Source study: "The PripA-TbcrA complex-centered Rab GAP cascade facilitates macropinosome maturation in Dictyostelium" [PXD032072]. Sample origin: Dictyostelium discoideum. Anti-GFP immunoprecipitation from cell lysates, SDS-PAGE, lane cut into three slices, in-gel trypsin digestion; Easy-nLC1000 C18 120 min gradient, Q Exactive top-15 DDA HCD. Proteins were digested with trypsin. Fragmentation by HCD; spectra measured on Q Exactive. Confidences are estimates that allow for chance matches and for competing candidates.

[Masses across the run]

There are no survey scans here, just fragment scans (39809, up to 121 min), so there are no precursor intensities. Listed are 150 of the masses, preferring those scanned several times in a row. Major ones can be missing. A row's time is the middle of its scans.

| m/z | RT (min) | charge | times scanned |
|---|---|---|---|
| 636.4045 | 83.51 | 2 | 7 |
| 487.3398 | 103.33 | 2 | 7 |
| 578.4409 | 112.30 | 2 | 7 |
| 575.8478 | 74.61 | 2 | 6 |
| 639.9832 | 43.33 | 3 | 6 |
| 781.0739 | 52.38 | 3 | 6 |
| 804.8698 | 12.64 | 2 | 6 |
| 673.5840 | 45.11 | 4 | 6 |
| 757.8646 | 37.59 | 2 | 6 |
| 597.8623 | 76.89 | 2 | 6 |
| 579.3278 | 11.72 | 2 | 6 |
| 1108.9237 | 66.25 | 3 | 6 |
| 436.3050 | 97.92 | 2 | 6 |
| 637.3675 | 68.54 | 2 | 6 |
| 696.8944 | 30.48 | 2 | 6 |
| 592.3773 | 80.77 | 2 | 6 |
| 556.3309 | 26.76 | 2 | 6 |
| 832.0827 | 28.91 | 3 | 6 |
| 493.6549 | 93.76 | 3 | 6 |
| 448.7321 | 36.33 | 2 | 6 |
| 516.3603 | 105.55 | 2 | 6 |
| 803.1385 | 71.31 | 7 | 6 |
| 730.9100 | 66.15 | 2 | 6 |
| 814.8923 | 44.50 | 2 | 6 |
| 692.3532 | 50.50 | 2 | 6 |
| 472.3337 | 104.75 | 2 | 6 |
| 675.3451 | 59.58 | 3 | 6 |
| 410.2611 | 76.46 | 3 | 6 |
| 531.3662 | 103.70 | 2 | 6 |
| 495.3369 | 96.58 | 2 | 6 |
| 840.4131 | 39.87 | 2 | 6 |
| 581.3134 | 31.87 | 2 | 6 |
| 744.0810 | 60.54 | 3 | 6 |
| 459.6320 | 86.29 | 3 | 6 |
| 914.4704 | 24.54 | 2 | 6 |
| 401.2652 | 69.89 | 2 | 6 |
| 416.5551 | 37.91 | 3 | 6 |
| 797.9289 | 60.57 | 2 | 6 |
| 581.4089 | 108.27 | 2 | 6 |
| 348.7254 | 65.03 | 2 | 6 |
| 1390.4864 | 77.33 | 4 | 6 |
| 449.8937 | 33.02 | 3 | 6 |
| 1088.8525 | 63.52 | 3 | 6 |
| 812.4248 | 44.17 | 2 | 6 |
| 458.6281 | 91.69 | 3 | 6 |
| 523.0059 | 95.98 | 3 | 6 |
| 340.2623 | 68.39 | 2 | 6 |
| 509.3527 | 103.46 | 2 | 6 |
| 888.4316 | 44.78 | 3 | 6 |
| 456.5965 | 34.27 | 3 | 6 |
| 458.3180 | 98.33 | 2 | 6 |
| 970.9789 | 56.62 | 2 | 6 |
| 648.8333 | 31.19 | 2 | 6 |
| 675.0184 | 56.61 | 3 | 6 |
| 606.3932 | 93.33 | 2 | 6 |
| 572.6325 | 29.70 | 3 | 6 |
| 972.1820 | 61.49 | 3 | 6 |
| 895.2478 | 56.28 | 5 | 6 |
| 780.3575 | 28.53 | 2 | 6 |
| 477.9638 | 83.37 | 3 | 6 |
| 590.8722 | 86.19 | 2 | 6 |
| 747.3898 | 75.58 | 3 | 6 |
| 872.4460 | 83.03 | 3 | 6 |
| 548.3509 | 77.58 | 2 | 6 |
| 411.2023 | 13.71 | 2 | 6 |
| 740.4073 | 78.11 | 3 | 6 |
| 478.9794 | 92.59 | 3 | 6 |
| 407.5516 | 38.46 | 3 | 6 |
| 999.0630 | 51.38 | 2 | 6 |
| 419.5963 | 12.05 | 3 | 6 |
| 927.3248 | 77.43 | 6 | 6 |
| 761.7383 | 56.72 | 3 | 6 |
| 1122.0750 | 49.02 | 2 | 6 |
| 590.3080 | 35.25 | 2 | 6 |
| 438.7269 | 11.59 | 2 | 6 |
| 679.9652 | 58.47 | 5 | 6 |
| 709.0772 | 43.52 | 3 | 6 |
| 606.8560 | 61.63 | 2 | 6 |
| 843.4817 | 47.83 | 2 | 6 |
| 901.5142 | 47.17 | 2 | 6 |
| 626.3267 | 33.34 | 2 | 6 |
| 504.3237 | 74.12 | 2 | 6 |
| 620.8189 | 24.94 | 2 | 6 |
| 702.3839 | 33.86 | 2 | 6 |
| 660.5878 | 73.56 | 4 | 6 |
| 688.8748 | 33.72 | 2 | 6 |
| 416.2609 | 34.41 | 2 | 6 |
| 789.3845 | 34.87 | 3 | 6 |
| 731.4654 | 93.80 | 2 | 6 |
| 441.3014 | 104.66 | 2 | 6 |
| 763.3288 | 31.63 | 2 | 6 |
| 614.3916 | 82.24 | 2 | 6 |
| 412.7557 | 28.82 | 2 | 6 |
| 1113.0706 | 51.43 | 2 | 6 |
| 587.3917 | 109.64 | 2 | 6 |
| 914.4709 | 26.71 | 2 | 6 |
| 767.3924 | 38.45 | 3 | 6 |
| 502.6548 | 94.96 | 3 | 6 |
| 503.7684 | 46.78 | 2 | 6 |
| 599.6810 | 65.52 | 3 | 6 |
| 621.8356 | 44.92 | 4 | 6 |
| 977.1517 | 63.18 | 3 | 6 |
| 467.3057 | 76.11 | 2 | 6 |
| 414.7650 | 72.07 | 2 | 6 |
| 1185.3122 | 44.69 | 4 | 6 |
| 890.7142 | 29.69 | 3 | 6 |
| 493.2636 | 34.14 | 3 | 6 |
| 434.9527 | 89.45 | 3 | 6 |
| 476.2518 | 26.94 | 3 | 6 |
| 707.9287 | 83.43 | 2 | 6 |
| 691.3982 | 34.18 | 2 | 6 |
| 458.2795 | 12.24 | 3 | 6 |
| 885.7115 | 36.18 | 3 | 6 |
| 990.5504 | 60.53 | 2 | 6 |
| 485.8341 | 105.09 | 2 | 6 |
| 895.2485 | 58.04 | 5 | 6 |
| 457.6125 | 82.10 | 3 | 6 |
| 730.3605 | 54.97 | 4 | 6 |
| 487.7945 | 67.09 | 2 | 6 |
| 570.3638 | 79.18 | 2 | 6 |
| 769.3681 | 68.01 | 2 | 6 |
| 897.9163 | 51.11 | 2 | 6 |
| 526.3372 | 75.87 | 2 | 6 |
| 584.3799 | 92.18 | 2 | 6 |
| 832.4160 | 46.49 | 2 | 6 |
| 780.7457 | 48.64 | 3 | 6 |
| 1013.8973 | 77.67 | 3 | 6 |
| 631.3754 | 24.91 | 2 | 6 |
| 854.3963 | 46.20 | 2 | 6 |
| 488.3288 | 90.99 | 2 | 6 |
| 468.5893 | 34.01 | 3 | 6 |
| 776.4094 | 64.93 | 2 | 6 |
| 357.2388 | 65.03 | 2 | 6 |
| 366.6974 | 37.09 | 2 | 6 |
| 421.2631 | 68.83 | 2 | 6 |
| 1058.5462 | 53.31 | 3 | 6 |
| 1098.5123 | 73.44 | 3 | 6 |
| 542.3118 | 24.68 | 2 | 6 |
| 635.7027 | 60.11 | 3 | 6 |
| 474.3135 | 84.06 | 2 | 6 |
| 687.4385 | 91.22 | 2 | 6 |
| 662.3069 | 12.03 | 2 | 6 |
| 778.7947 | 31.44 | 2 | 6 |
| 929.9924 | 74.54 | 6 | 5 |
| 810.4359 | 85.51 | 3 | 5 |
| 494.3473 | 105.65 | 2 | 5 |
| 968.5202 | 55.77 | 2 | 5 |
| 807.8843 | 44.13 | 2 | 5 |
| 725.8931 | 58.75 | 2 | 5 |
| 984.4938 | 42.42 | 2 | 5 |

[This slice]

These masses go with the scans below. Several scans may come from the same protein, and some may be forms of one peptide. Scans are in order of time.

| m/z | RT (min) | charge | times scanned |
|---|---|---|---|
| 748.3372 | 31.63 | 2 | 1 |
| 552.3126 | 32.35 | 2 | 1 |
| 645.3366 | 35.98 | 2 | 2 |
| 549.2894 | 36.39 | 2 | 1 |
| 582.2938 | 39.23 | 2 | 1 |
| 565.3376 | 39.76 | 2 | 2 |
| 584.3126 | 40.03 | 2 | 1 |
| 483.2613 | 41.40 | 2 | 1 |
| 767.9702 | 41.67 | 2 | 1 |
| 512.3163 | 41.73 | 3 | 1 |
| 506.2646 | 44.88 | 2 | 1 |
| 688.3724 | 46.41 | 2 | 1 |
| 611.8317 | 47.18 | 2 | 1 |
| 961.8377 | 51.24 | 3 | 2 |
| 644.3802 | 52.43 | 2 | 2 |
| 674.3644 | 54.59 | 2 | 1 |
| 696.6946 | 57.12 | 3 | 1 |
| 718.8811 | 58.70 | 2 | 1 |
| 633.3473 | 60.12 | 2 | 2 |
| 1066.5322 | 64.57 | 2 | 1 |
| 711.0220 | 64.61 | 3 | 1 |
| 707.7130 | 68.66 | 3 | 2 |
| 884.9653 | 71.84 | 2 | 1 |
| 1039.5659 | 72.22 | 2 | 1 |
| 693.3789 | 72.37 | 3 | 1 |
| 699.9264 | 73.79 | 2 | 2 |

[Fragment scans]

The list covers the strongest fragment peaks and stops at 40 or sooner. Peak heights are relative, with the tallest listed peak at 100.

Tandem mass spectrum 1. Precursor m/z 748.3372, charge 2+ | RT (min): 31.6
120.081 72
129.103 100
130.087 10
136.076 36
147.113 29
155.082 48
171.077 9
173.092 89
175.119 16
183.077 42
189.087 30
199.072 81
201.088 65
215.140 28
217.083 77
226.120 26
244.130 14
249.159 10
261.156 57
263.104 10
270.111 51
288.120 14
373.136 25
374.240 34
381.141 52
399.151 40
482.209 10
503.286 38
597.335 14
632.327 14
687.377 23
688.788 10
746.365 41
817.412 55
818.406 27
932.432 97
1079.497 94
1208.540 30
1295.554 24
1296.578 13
Plausible peptides:
1. EASEFDANEELNK, very strong, 99%
Source protein: Adenylate cyclase-associated CAP C-terminal domain-containing protein (DDB_G0275519, Q86IB4)
Peak labels:
  147.113 y1
  261.156 y2
  374.240 y3
  503.286 y4
  632.327 y5
  746.365 y6
  817.412 y7
  932.432 y8
  1079.497 y9
  1208.540 y10
  201.088 b2
  288.120 b3
  129.103 y1-H2O
  130.087 y1-NH3
  244.130 y2-NH3
  183.077 b2-H2O
  270.111 b3-H2O
  399.151 b4-H2O
  173.092 a2
  189.087 internal SE-CO
  199.072 internal SE-H2O
  217.083 internal SE
  263.104 internal FD
  373.136 internal NEE
  120.081 imm. F

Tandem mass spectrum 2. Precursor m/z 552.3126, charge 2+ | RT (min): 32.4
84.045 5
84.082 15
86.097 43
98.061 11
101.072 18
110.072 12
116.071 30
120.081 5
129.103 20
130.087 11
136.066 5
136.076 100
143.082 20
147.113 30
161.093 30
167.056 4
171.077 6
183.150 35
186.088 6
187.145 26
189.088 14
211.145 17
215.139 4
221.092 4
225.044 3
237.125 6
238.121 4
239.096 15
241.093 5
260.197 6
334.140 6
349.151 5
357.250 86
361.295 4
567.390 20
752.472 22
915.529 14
Plausible peptides:
1. STYGQPIPIK, very strong, 99%
Source protein: Proteasome subunit alpha type-3 (psmA3, Q27563)
Peak labels:
  147.113 y1
  260.197 y2
  357.250 y3
  567.390 y5
  752.472 y7
  915.529 y8
  189.088 b2
  129.103 y1-H2O
  130.087 y1-NH3
  171.077 b2-H2O
  334.140 b3-H2O
  161.093 a2
  183.150 internal PI-CO
  186.088 internal GQ
  211.145 internal PI
  221.092 internal YG
  349.151 internal YGQ
  84.045 imm. Q-NH3
  84.082 imm. K-NH3
  86.097 imm. L/I
  101.072 imm. Q
  136.076 imm. Y

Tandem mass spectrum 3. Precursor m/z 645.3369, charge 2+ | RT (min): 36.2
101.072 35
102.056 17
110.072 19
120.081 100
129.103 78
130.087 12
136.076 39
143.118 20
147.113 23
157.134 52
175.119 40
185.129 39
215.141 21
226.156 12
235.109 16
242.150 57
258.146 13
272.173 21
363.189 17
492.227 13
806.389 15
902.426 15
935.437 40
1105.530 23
Plausible peptides:
1. LAGLENSLESEK, very strong, 99%
Source protein: Cortexillin-1 (ctxA, Q54HG2)
Peak labels:
  147.113 y1
  363.189 y3
  492.227 y4
  806.389 y7
  935.437 y8
  1105.530 y10
  185.129 b2
  242.150 b3
  129.103 y1-H2O
  130.087 y1-NH3
  258.146 y2-H2O
  157.134 a2
  102.056 imm. E

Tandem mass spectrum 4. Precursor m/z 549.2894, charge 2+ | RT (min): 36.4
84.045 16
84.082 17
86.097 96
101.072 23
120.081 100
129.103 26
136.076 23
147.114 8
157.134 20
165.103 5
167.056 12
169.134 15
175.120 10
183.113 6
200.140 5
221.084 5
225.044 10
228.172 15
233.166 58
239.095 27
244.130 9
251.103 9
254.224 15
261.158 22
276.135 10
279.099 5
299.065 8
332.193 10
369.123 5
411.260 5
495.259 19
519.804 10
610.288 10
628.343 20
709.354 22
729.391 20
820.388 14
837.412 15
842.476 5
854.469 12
Plausible peptides:
1. LFQVDYANK, very strong, 99%
Source protein: Proteasome subunit alpha type-3 (psmA3, Q27563)
Peak labels:
  147.114 y1
  332.193 y3
  495.259 y4
  610.288 y5
  709.354 y6
  261.158 b2
  837.412 b7
  129.103 y1-H2O
  244.130 y2-NH3
  820.388 b7-NH3
  233.166 a2
  251.103 internal DY-CO
  276.135 internal FQ
  279.099 internal DY
  84.045 imm. Q-NH3
  84.082 imm. K-NH3
  86.097 imm. L/I
  101.072 imm. Q
  120.081 imm. F
  136.076 imm. Y

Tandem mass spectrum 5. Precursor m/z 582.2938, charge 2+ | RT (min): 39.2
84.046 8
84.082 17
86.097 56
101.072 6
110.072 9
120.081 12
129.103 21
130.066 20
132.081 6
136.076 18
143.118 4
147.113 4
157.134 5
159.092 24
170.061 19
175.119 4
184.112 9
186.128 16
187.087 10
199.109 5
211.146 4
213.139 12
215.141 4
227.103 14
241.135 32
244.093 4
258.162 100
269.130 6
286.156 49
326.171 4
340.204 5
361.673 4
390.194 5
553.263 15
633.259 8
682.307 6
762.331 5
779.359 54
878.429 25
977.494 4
Plausible peptides:
1. WVVPEYNEK, very strong, 99%
Source protein: Glutathione S-transferase domain-containing protein (DDB_G0276899, Q86JB5)
Peak labels:
  147.113 y1
  390.194 y3
  553.263 y4
  682.307 y5
  779.359 y6
  878.429 y7
  977.494 y8
  286.156 b2
  129.103 y1-H2O
  762.331 y6-NH3
  258.162 a2
  199.109 internal PE-CO
  227.103 internal PE
  244.093 internal NE
  326.171 internal VPE
  84.046 imm. E-H2O
  84.082 imm. K-NH3
  136.076 imm. Y
  159.092 imm. W

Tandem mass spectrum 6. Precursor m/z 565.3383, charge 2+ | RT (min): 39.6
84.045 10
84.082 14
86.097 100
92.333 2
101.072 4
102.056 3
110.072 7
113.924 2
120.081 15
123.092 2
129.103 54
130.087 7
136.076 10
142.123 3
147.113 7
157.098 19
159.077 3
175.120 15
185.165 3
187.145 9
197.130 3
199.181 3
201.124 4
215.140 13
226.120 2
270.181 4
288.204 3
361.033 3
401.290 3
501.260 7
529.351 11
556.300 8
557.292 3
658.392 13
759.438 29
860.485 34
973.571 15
Plausible peptides:
1. GVLTTEQIIR, very strong, 99%
Source protein: Adenylate cyclase-associated CAP C-terminal domain-containing protein (DDB_G0275519, Q86IB4)
Peak labels:
  175.120 y1
  288.204 y2
  401.290 y3
  529.351 y4
  658.392 y5
  759.438 y6
  860.485 y7
  973.571 y8
  157.098 b2
  270.181 b3
  129.103 a2
  187.145 internal LT-CO
  197.130 internal LT-H2O
  215.140 internal LT
  84.045 imm. E-H2O
  86.097 imm. L/I
  101.072 imm. Q
  102.056 imm. E

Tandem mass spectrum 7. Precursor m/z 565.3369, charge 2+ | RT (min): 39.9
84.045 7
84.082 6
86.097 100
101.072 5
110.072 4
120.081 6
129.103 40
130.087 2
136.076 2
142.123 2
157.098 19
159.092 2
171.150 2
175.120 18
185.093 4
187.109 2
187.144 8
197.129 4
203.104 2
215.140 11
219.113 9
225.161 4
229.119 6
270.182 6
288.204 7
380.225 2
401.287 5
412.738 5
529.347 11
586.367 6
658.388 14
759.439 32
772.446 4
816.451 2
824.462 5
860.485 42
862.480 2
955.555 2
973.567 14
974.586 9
Same precursor as scan 6 and at about the same time. Shared peaks include scan 6's y1, y2, y3, y4, y5, y6, y7 and y8.
Plausible peptides:
1. GVLTTEQIIR, very strong, 99%
Source protein: Adenylate cyclase-associated CAP C-terminal domain-containing protein (DDB_G0275519, Q86IB4)
Peak labels:
  175.120 y1
  288.204 y2
  401.287 y3
  529.347 y4
  658.388 y5
  759.439 y6
  380.225 y6++
  860.485 y7
  973.567 y8
  157.098 b2
  270.182 b3
  955.555 b9
  824.462 b8-H2O
  129.103 a2
  185.093 internal TT-H2O
  187.144 internal LT-CO
  197.129 internal LT-H2O
  203.104 internal TT
  215.140 internal LT
  84.045 imm. E-H2O
  86.097 imm. L/I
  101.072 imm. Q

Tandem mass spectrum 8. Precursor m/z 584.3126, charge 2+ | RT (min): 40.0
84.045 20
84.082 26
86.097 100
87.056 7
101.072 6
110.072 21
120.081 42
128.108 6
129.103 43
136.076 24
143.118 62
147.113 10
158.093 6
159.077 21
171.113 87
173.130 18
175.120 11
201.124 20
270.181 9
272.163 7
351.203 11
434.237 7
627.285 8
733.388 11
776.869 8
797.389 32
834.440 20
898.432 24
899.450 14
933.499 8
Plausible peptides:
1. VAVTGIEM(ox)FGK, very strong, 99%
Source protein: Elongation factor Tu, mitochondrial (tufm, Q54HB2)
Peak labels:
  147.113 y1
  351.203 y3
  627.285 y5
  797.389 y7
  898.432 y8
  171.113 b2
  270.181 b3
  129.103 y1-H2O
  434.237 y4-CH4SO
  733.388 y7-CH4SO
  834.440 y8-CH4SO
  143.118 a2
  159.077 internal TG
  173.130 internal VT-CO
  201.124 internal VT
  272.163 internal AVT
  84.045 imm. E-H2O
  84.082 imm. K-NH3
  86.097 imm. L/I
  120.081 imm. F

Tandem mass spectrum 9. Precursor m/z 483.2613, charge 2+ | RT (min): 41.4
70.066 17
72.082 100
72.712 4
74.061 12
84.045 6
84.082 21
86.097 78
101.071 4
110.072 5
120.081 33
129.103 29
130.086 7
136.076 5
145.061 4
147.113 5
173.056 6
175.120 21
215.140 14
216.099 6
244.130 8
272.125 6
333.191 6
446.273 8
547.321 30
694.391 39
Plausible peptides:
1. DGVFTISAR, very strong, 99%
Source protein: Adenylate cyclase-associated CAP C-terminal domain-containing protein (DDB_G0275519, Q86IB4)
Peak labels:
  175.120 y1
  333.191 y3
  446.273 y4
  547.321 y5
  694.391 y6
  173.056 b2
  272.125 b3
  145.061 a2
  244.130 a3
  215.140 internal TI
  72.082 imm. V
  74.061 imm. T
  86.097 imm. L/I
  120.081 imm. F

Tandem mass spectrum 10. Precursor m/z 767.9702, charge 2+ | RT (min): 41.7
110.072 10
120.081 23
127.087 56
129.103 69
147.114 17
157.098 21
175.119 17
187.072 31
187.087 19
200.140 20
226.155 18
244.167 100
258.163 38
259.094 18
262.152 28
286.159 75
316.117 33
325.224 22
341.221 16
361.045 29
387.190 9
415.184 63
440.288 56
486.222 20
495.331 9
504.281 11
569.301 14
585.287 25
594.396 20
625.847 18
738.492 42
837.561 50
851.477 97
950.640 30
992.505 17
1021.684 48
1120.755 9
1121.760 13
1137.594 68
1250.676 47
Plausible peptides:
1. VGEEVAIVGIKPVPK, very strong, 99%
Source protein: Elongation factor Tu, mitochondrial (tufm, Q54HB2)
Peak labels:
  147.114 y1
  244.167 y2
  440.288 y4
  738.492 y7
  837.561 y8
  950.640 y9
  1021.684 y10
  1120.755 y11
  157.098 b2
  415.184 b4
  585.287 b6
  226.155 y2-H2O
  325.224 y3-H2O
  129.103 a2
  387.190 a4
  187.072 internal GE
  259.094 internal EE
  316.117 internal GEE
  341.221 internal AIVG

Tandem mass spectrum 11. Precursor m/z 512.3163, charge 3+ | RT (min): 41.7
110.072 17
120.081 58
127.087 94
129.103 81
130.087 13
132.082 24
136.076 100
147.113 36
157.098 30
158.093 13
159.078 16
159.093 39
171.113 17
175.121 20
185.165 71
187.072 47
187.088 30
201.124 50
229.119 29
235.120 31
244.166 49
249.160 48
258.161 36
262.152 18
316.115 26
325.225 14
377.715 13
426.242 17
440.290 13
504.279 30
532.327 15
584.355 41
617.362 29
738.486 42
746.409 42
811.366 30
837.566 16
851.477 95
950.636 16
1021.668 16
Same neutral mass as scan 10, at another charge and at about the same time. Shared peaks include scan 10's b2, y1, y2, y4, y7, y8, y9 and y10.
Plausible peptides:
1. VGEEVAIVGIKPVPK, very strong, 99%
Source protein: Elongation factor Tu, mitochondrial (tufm, Q54HB2)
Peak labels:
  147.113 y1
  244.166 y2
  440.290 y4
  738.486 y7
  837.566 y8
  950.636 y9
  1021.668 y10
  157.098 b2
  130.087 y1-NH3
  325.225 y3-H2O
  129.103 a2
  316.115 internal GEE

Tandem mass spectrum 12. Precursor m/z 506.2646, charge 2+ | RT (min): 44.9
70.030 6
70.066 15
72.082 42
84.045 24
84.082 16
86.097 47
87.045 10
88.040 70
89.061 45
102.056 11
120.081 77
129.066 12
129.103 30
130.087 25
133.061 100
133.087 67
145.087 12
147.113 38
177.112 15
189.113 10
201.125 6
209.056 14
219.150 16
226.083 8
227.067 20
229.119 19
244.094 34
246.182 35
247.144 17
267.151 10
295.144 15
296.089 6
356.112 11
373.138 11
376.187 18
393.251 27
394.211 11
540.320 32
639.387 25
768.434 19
Plausible peptides:
1. DQEVFFVK, very strong, 99%
Source protein: Adenylate cyclase-associated CAP C-terminal domain-containing protein (DDB_G0275519, Q86IB4)
Peak labels:
  147.113 y1
  246.182 y2
  393.251 y3
  540.320 y4
  639.387 y5
  768.434 y6
  244.094 b2
  373.138 b3
  129.103 y1-H2O
  130.087 y1-NH3
  226.083 b2-H2O
  227.067 b2-NH3
  356.112 b3-NH3
  88.040 a1
  201.125 internal EV-CO
  219.150 internal VF-CO
  229.119 internal EV
  247.144 internal VF
  267.151 internal FF-CO
  295.144 internal FF
  376.187 internal EVF
  394.211 internal VFF
  72.082 imm. V
  84.045 imm. E-H2O
  84.082 imm. K-NH3
  102.056 imm. E
  120.081 imm. F

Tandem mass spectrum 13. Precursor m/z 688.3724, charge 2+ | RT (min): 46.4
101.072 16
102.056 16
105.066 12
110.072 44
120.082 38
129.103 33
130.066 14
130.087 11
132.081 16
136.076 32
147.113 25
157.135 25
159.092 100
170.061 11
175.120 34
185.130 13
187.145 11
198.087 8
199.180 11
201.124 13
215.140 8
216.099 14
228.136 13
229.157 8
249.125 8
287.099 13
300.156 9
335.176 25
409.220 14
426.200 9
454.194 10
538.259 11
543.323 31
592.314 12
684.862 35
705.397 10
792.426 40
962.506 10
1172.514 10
Plausible peptides:
1. LADNGISLGTVGMK, very strong, 99%
Source protein: Adenylate cyclase-associated CAP C-terminal domain-containing protein (DDB_G0275519, Q86IB4)
Peak labels:
  147.113 y1
  335.176 y3
  592.314 y6
  705.397 y7
  792.426 y8
  185.130 b2
  300.156 b3
  129.103 y1-H2O
  130.087 y1-NH3
  454.194 b5-NH3
  157.135 a2
  287.099 internal DNG

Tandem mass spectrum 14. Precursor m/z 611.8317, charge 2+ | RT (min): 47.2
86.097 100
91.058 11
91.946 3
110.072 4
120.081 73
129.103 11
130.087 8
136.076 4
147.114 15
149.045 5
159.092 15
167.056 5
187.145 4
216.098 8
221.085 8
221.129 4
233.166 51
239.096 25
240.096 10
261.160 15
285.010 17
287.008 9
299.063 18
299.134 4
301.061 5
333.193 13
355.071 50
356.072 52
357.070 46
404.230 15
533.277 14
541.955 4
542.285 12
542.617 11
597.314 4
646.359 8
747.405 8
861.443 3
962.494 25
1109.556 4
Plausible peptides:
1. IFTNTIEAWK, very strong, 99%
Source protein: Adenylate cyclase-associated CAP C-terminal domain-containing protein (DDB_G0275519, Q86IB4)
Peak labels:
  147.114 y1
  333.193 y2
  404.230 y3
  533.277 y4
  646.359 y5
  747.405 y6
  861.443 y7
  962.494 y8
  1109.556 y9
  261.160 b2
  129.103 y1-H2O
  130.087 y1-NH3
  233.166 a2
  216.098 internal TN
  86.097 imm. L/I
  120.081 imm. F
  159.092 imm. W

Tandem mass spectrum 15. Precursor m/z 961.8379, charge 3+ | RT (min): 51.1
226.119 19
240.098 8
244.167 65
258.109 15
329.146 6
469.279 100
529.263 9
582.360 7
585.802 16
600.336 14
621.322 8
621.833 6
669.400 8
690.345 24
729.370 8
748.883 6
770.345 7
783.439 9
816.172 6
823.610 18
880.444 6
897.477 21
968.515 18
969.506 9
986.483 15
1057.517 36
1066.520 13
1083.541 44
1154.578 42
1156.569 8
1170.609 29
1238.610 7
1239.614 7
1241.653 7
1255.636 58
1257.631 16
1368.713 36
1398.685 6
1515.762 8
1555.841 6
Plausible peptides:
1. TKEQIEQEAIASSVITADANNSLPQPK at M+1, very strong, 99%
Source protein: Adenylate cyclase-associated CAP C-terminal domain-containing protein (DDB_G0275519, Q86IB4)
Peak labels:
  244.167 y2
  469.279 y4
  582.360 y5
  669.400 y6
  783.439 y7
  897.477 y8
  968.515 y9
  1083.541 y10
  1154.578 y11
  1255.636 y12
  1368.713 y13
  600.336 b5
  729.370 b6
  986.483 b8
  1057.517 b9
  529.263 b9++
  1170.609 b10
  585.802 b10++
  1241.653 b11
  621.322 b11++
  880.444 y8-NH3
  1066.520 y10-NH3
  1238.610 y12-NH3
  1398.685 b13-NH3
  748.883 b14-H2O++
  226.119 internal PQ
  240.098 internal EQ-H2O
  258.109 internal EQ
  329.146 internal QEA
  1239.614 y12-NH3 13C

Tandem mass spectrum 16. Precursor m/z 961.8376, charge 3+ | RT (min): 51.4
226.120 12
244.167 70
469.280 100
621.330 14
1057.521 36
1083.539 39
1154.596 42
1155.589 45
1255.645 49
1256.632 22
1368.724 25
Plausible peptides:
1. TKEQIEQEAIASSVITADANNSLPQPK at M+1, strong, 90%
Source protein: Adenylate cyclase-associated CAP C-terminal domain-containing protein (DDB_G0275519, Q86IB4)
Peak labels:
  244.167 y2
  469.280 y4
  1083.539 y10
  1154.596 y11
  1255.645 y12
  1368.724 y13
  1057.521 b9
  621.330 b11++
  226.120 internal PQ

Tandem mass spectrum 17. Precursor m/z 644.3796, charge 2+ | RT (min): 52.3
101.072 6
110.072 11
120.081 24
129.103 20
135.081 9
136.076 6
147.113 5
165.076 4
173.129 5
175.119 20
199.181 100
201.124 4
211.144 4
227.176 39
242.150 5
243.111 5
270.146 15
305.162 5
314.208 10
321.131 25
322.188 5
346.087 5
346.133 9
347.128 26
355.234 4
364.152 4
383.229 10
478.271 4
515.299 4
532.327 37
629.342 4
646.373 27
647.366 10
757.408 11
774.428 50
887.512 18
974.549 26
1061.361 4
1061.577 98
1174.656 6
Plausible peptides:
1. LLSSIQNPIFR, very strong, 99%
Source protein: Glutathione S-transferase domain-containing protein (DDB_G0276899, Q86JB5)
Peak labels:
  175.119 y1
  322.188 y2
  532.327 y4
  646.373 y5
  774.428 y6
  887.512 y7
  974.549 y8
  1061.577 y9
  1174.656 y10
  227.176 b2
  314.208 b3
  305.162 y2-NH3
  515.299 y4-NH3
  629.342 y5-NH3
  757.408 y6-NH3
  383.229 b4-H2O
  199.181 a2
  173.129 internal LS-CO
  201.124 internal LS
  211.144 internal PI
  242.150 internal IQ
  243.111 internal QN
  101.072 imm. Q
  120.081 imm. F

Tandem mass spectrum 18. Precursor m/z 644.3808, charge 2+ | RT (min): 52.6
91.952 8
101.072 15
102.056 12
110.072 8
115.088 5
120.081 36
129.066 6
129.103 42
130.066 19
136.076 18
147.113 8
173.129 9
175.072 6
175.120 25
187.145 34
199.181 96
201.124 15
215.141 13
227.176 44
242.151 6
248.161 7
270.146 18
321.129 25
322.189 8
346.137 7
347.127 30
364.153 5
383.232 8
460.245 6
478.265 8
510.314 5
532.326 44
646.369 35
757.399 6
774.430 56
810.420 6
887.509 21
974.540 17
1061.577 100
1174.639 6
Same precursor as scan 17 and at about the same time. Shared peaks include that scan's y1, y2, y4, y5, y6, y7, y8 and y9.
Plausible peptides:
1. LLSSIQNPIFR, very strong, 99%
Source protein: Glutathione S-transferase domain-containing protein (DDB_G0276899, Q86JB5)
Peak labels:
  175.120 y1
  322.189 y2
  532.326 y4
  646.369 y5
  774.430 y6
  887.509 y7
  974.540 y8
  1061.577 y9
  227.176 b2
  757.399 y6-NH3
  383.232 b4-H2O
  199.181 a2
  173.129 internal LS-CO
  175.072 internal SS
  201.124 internal LS
  242.151 internal IQ
  101.072 imm. Q
  120.081 imm. F

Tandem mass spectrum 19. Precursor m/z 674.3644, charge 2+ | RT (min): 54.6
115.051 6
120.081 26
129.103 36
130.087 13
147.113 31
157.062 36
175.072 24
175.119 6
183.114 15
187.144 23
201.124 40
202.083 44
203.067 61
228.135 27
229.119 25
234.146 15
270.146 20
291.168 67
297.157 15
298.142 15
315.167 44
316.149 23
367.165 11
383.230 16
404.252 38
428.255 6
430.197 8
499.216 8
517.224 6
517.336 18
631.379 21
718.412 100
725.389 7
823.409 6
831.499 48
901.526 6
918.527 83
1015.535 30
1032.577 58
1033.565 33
Plausible peptides:
1. SDLNSLSNLLGSK, very strong, 99%
Source protein: Glutathione S-transferase domain-containing protein (DDB_G0276899, Q86JB5)
Peak labels:
  147.113 y1
  234.146 y2
  291.168 y3
  404.252 y4
  517.336 y5
  631.379 y6
  718.412 y7
  831.499 y8
  918.527 y9
  1032.577 y10
  203.067 b2
  316.149 b3
  430.197 b4
  517.224 b5
  129.103 y1-H2O
  130.087 y1-NH3
  298.142 b3-H2O
  499.216 b5-H2O
  175.072 a2
  183.114 internal SL-H2O
  201.124 internal SL
  202.083 internal NS
  228.135 internal LN
  229.119 internal DL
  297.157 internal LNS-H2O
  315.167 internal LNS
  428.255 internal LNSL

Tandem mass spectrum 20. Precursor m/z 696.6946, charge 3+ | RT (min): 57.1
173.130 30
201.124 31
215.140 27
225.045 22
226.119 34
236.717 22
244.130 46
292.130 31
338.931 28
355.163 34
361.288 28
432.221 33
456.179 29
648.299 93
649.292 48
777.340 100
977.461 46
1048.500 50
Plausible peptides:
1. QKDQLNSLLASLESEGAER, strong, 90%
Source protein: Cortexillin-1 (ctxA, Q54HG2)
Peak labels:
  432.221 y4
  648.299 y6
  777.340 y7
  977.461 y9
  1048.500 y10
  355.163 b3-NH3
  173.130 internal SL-CO
  201.124 internal SL
  244.130 internal KD

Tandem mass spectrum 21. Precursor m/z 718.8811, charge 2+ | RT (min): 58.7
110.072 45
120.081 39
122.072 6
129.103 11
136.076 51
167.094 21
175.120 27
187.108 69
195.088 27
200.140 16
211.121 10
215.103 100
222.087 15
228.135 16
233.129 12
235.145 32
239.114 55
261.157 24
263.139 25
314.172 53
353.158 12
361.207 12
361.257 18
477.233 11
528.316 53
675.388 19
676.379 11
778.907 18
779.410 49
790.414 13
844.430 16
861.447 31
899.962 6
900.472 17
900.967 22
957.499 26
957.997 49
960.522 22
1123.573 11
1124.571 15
Plausible peptides:
1. DVVYVADFPGINK, very strong, 99%
Source protein: Glutathione S-transferase domain-containing protein (DDB_G0276899, Q86JB5)
Peak labels:
  261.157 y2
  528.316 y5
  675.388 y6
  790.414 y7
  861.447 y8
  960.522 y9
  1123.573 y10
  215.103 b2
  314.172 b3
  477.233 b4
  129.103 y1-H2O
  844.430 y8-NH3
  187.108 a2
  200.140 internal IN-CO
  228.135 internal IN
  235.145 internal VY-CO
  263.139 internal VY
  120.081 imm. F
  136.076 imm. Y
  1124.571 y10 13C

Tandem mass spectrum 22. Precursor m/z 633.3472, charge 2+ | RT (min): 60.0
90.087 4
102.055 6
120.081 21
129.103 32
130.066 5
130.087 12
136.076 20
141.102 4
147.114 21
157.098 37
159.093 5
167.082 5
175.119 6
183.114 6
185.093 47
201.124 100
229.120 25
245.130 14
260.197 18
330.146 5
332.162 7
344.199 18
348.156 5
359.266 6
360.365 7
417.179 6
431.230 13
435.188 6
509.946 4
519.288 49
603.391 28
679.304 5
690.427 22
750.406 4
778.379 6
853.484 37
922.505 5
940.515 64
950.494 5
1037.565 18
Plausible peptides:
1. DLPSYSPFVLK, very strong, 99%
Source protein: Glutathione S-transferase domain-containing protein (DDB_G0276899, Q86JB5)
Peak labels:
  147.114 y1
  260.197 y2
  359.266 y3
  603.391 y5
  690.427 y6
  853.484 y7
  940.515 y8
  1037.565 y9
  519.288 y9++
  229.120 b2
  129.103 y1-H2O
  130.087 y1-NH3
  922.505 y8-H2O
  201.124 a2
  157.098 internal PS-CO
  167.082 internal PS-H2O
  185.093 internal PS
  245.130 internal PF
  330.146 internal PSY-H2O
  332.162 internal SPF
  344.199 internal PFV
  348.156 internal PSY
  431.230 internal SPFV
  435.188 internal PSYS
  120.081 imm. F
  136.076 imm. Y

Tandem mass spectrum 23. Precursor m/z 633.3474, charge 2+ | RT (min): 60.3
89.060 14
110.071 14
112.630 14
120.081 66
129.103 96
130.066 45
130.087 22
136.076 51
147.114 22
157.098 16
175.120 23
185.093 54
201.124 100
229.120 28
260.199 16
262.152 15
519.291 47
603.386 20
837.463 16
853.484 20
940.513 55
Same precursor as scan 22 and at about the same time. Shared peaks include that scan's b2, y1, y2, y5, y7, y8 and y9++.
Plausible peptides:
1. DLPSYSPFVLK, very strong, 99%
Source protein: Glutathione S-transferase domain-containing protein (DDB_G0276899, Q86JB5)
Peak labels:
  147.114 y1
  260.199 y2
  603.386 y5
  853.484 y7
  940.513 y8
  519.291 y9++
  229.120 b2
  129.103 y1-H2O
  130.087 y1-NH3
  201.124 a2
  157.098 internal PS-CO
  185.093 internal PS
  120.081 imm. F
  136.076 imm. Y

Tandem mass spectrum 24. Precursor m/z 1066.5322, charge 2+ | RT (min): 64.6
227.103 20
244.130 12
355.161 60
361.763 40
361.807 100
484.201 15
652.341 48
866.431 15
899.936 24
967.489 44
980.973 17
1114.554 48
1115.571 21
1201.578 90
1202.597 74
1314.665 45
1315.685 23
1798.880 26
Plausible peptides:
1. AVYPEQELSFTVDQFTTR at M+1, strong, 90%
Source protein: Adenylate cyclase-associated CAP C-terminal domain-containing protein (DDB_G0275519, Q86IB4)
Peak labels:
  652.341 y5
  866.431 y7
  967.489 y8
  1114.554 y9
  1201.578 y10
  1314.665 y11
  980.973 y16++
  227.103 internal PE
  355.161 internal PEQ
  484.201 internal PEQE

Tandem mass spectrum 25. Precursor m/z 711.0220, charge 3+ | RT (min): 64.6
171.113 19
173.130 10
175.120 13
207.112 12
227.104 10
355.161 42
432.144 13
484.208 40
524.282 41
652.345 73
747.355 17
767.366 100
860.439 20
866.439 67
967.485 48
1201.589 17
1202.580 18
Plausible peptides:
1. AVYPEQELSFTVDQFTTR, strong, 90%
Source protein: Adenylate cyclase-associated CAP C-terminal domain-containing protein (DDB_G0275519, Q86IB4)
Peak labels:
  175.120 y1
  524.282 y4
  652.345 y5
  767.366 y6
  866.439 y7
  967.485 y8
  1201.589 y10
  171.113 b2
  227.104 internal PE
  355.161 internal PEQ
  484.208 internal PEQE

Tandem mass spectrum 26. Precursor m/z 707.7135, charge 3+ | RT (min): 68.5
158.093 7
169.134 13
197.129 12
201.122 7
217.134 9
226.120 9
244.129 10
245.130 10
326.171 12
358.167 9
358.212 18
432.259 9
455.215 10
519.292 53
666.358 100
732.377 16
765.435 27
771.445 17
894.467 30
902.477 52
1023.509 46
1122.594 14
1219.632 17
Plausible peptides:
1. AVDKPFLMPVEEVFSISGR, very strong, 99%
Source protein: Elongation factor Tu, mitochondrial (tufm, Q54HB2)
Peak labels:
  432.259 y4
  519.292 y5
  666.358 y6
  765.435 y7
  894.467 y8
  1023.509 y9
  1122.594 y10
  1219.632 y11
  732.377 y13++
  771.445 b7
  902.477 b8
  158.093 y1-NH3
  169.134 internal PV-CO
  197.129 internal PV
  201.122 internal SI
  217.134 internal PF-CO
  244.129 internal DK
  245.130 internal PF
  326.171 internal PVE
  358.212 internal PFL
  455.215 internal PVEE

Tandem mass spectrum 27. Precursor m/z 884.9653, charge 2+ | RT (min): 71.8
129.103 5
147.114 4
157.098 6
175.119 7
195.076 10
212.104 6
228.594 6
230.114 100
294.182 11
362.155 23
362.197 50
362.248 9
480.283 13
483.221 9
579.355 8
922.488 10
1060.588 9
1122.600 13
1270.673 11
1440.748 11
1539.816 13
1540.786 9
Plausible peptides:
1. TQVGNFSLDEVVSVFK, very strong, 99%
Source protein: Glutathione S-transferase domain-containing protein (DDB_G0276899, Q86JB5)
Peak labels:
  147.114 y1
  294.182 y2
  480.283 y4
  579.355 y5
  922.488 y8
  1122.600 y10
  1440.748 y13
  1539.816 y14
  230.114 b2
  129.103 y1-H2O
  212.104 b2-H2O
  483.221 b5-NH3
  157.098 internal VG

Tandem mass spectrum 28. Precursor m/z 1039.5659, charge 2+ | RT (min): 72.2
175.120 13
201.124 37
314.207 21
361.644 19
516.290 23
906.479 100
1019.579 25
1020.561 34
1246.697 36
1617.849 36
Plausible peptides:
1. SILFENQNLLNYIQNVR, very strong, 99%
Source protein: Glutathione S-transferase domain-containing protein (DDB_G0276899, Q86JB5)
Peak labels:
  175.120 y1
  516.290 y4
  906.479 y7
  1019.579 y8
  1246.697 y10
  1617.849 y13
  201.124 b2
  314.207 b3

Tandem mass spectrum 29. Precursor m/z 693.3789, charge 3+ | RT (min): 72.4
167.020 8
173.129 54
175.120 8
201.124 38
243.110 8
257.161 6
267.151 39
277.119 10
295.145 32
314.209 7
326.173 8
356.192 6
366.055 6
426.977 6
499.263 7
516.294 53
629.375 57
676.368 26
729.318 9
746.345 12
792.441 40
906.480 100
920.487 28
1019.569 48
Same neutral mass as scan 28, in a different charge state and at about the same time. Recurring here: that scan's b2, b3, y1, y4, y7 and y8.
Plausible peptides:
1. SILFENQNLLNYIQNVR, very strong, 99%
Source protein: Glutathione S-transferase domain-containing protein (DDB_G0276899, Q86JB5)
Peak labels:
  175.120 y1
  516.294 y4
  629.375 y5
  792.441 y6
  906.480 y7
  1019.569 y8
  201.124 b2
  314.209 b3
  257.161 y2-NH3
  499.263 y4-NH3
  173.129 a2
  243.110 internal NQ
  277.119 internal FE
  356.192 internal QNL

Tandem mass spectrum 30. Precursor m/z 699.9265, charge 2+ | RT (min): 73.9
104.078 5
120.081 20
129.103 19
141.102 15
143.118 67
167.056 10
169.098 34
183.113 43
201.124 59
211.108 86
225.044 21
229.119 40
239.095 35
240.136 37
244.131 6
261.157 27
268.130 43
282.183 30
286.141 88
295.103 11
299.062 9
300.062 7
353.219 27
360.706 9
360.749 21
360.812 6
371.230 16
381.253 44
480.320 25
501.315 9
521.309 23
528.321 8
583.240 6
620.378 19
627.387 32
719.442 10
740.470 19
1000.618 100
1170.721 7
Plausible peptides:
1. EVGIPALVVFLNK, very strong, 99%
Source protein: Elongation factor Tu, mitochondrial (tufm, Q54HB2)
Peak labels:
  261.157 y2
  521.309 y4
  620.378 y5
  719.442 y6
  1000.618 y9
  1170.721 y11
  229.119 b2
  286.141 b3
  129.103 y1-H2O
  244.131 y2-NH3
  211.108 b2-H2O
  268.130 b3-H2O
  201.124 a2
  141.102 internal PA-CO
  169.098 internal PA
  282.183 internal IPA
  381.253 internal PALV
  480.320 internal PALVV
  627.387 internal PALVVF
  120.081 imm. F

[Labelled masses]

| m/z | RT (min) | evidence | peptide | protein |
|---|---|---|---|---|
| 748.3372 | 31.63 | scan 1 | EASEFDANEELNK | Adenylate cyclase-associated CAP C-terminal domain-containing protein (Q86IB4) |
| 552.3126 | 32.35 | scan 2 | STYGQPIPIK | psmA3 |
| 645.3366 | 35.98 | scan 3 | LAGLENSLESEK | ctxA |
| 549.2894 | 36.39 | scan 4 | LFQVDYANK | psmA3 |
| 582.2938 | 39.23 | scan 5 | WVVPEYNEK | Glutathione S-transferase domain-containing protein (Q86JB5) |
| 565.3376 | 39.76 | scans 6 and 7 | GVLTTEQIIR | Adenylate cyclase-associated CAP C-terminal domain-containing protein (Q86IB4) |
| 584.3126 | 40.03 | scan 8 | VAVTGIEM(ox)FGK | tufm |
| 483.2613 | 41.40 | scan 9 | DGVFTISAR | Adenylate cyclase-associated CAP C-terminal domain-containing protein (Q86IB4) |
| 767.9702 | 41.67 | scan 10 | VGEEVAIVGIKPVPK | tufm |
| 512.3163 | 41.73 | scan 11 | VGEEVAIVGIKPVPK | tufm |
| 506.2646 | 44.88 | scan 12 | DQEVFFVK | Adenylate cyclase-associated CAP C-terminal domain-containing protein (Q86IB4) |
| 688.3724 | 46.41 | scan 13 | LADNGISLGTVGMK | Adenylate cyclase-associated CAP C-terminal domain-containing protein (Q86IB4) |
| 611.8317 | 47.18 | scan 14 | IFTNTIEAWK | Adenylate cyclase-associated CAP C-terminal domain-containing protein (Q86IB4) |
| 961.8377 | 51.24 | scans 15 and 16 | TKEQIEQEAIASSVITADANNSLPQPK at M+1 | Adenylate cyclase-associated CAP C-terminal domain-containing protein (Q86IB4) |
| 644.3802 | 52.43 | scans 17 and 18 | LLSSIQNPIFR | Glutathione S-transferase domain-containing protein (Q86JB5) |
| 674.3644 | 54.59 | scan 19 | SDLNSLSNLLGSK | Glutathione S-transferase domain-containing protein (Q86JB5) |
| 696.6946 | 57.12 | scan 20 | QKDQLNSLLASLESEGAER | ctxA |
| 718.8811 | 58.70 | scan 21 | DVVYVADFPGINK | Glutathione S-transferase domain-containing protein (Q86JB5) |
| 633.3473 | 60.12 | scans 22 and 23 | DLPSYSPFVLK | Glutathione S-transferase domain-containing protein (Q86JB5) |
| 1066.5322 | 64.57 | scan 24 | AVYPEQELSFTVDQFTTR at M+1 | Adenylate cyclase-associated CAP C-terminal domain-containing protein (Q86IB4) |
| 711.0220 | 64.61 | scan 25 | AVYPEQELSFTVDQFTTR | Adenylate cyclase-associated CAP C-terminal domain-containing protein (Q86IB4) |
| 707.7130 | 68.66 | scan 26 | AVDKPFLMPVEEVFSISGR | tufm |
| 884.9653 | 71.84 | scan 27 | TQVGNFSLDEVVSVFK | Glutathione S-transferase domain-containing protein (Q86JB5) |
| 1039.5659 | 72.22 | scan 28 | SILFENQNLLNYIQNVR | Glutathione S-transferase domain-containing protein (Q86JB5) |
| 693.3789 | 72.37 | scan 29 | SILFENQNLLNYIQNVR | Glutathione S-transferase domain-containing protein (Q86JB5) |
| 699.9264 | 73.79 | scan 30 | EVGIPALVVFLNK | tufm |

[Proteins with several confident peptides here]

- Scans 1, 6, 7, 9, 12, 13, 14, 15, 16, 24 and 25: 8 peptides of Adenylate cyclase-associated CAP C-terminal domain-containing protein (DDB_G0275519, Q86IB4). These scans cover residues 16-42, 68-75, 102-110, 130-139, 205-222, 226-235, 246-258 and 269-282 of its 306 residues.
- Scans 2 and 4: 2 peptides of Proteasome subunit alpha type-3 (psmA3, Q27563). These scans cover residues 21-29 and 101-110 of its 248 residues.
- Scans 3 and 20: 2 peptides of Cortexillin-1 (ctxA, Q54HG2). These scans cover residues 248-259 and 268-286 of its 444 residues.
- Scans 5, 17, 18, 19, 21, 22, 23, 27, 28 and 29: 7 peptides of Glutathione S-transferase domain-containing protein (DDB_G0276899, Q86JB5). These scans cover residues 42-65, 162-170, 175-185, 202-230 and 263-279 of its 293 residues.
- Scans 8, 10, 11, 26 and 30: 4 peptides of Elongation factor Tu, mitochondrial (tufm, Q54HB2). These scans cover residues 151-163, 236-254 and 269-294 of its 424 residues.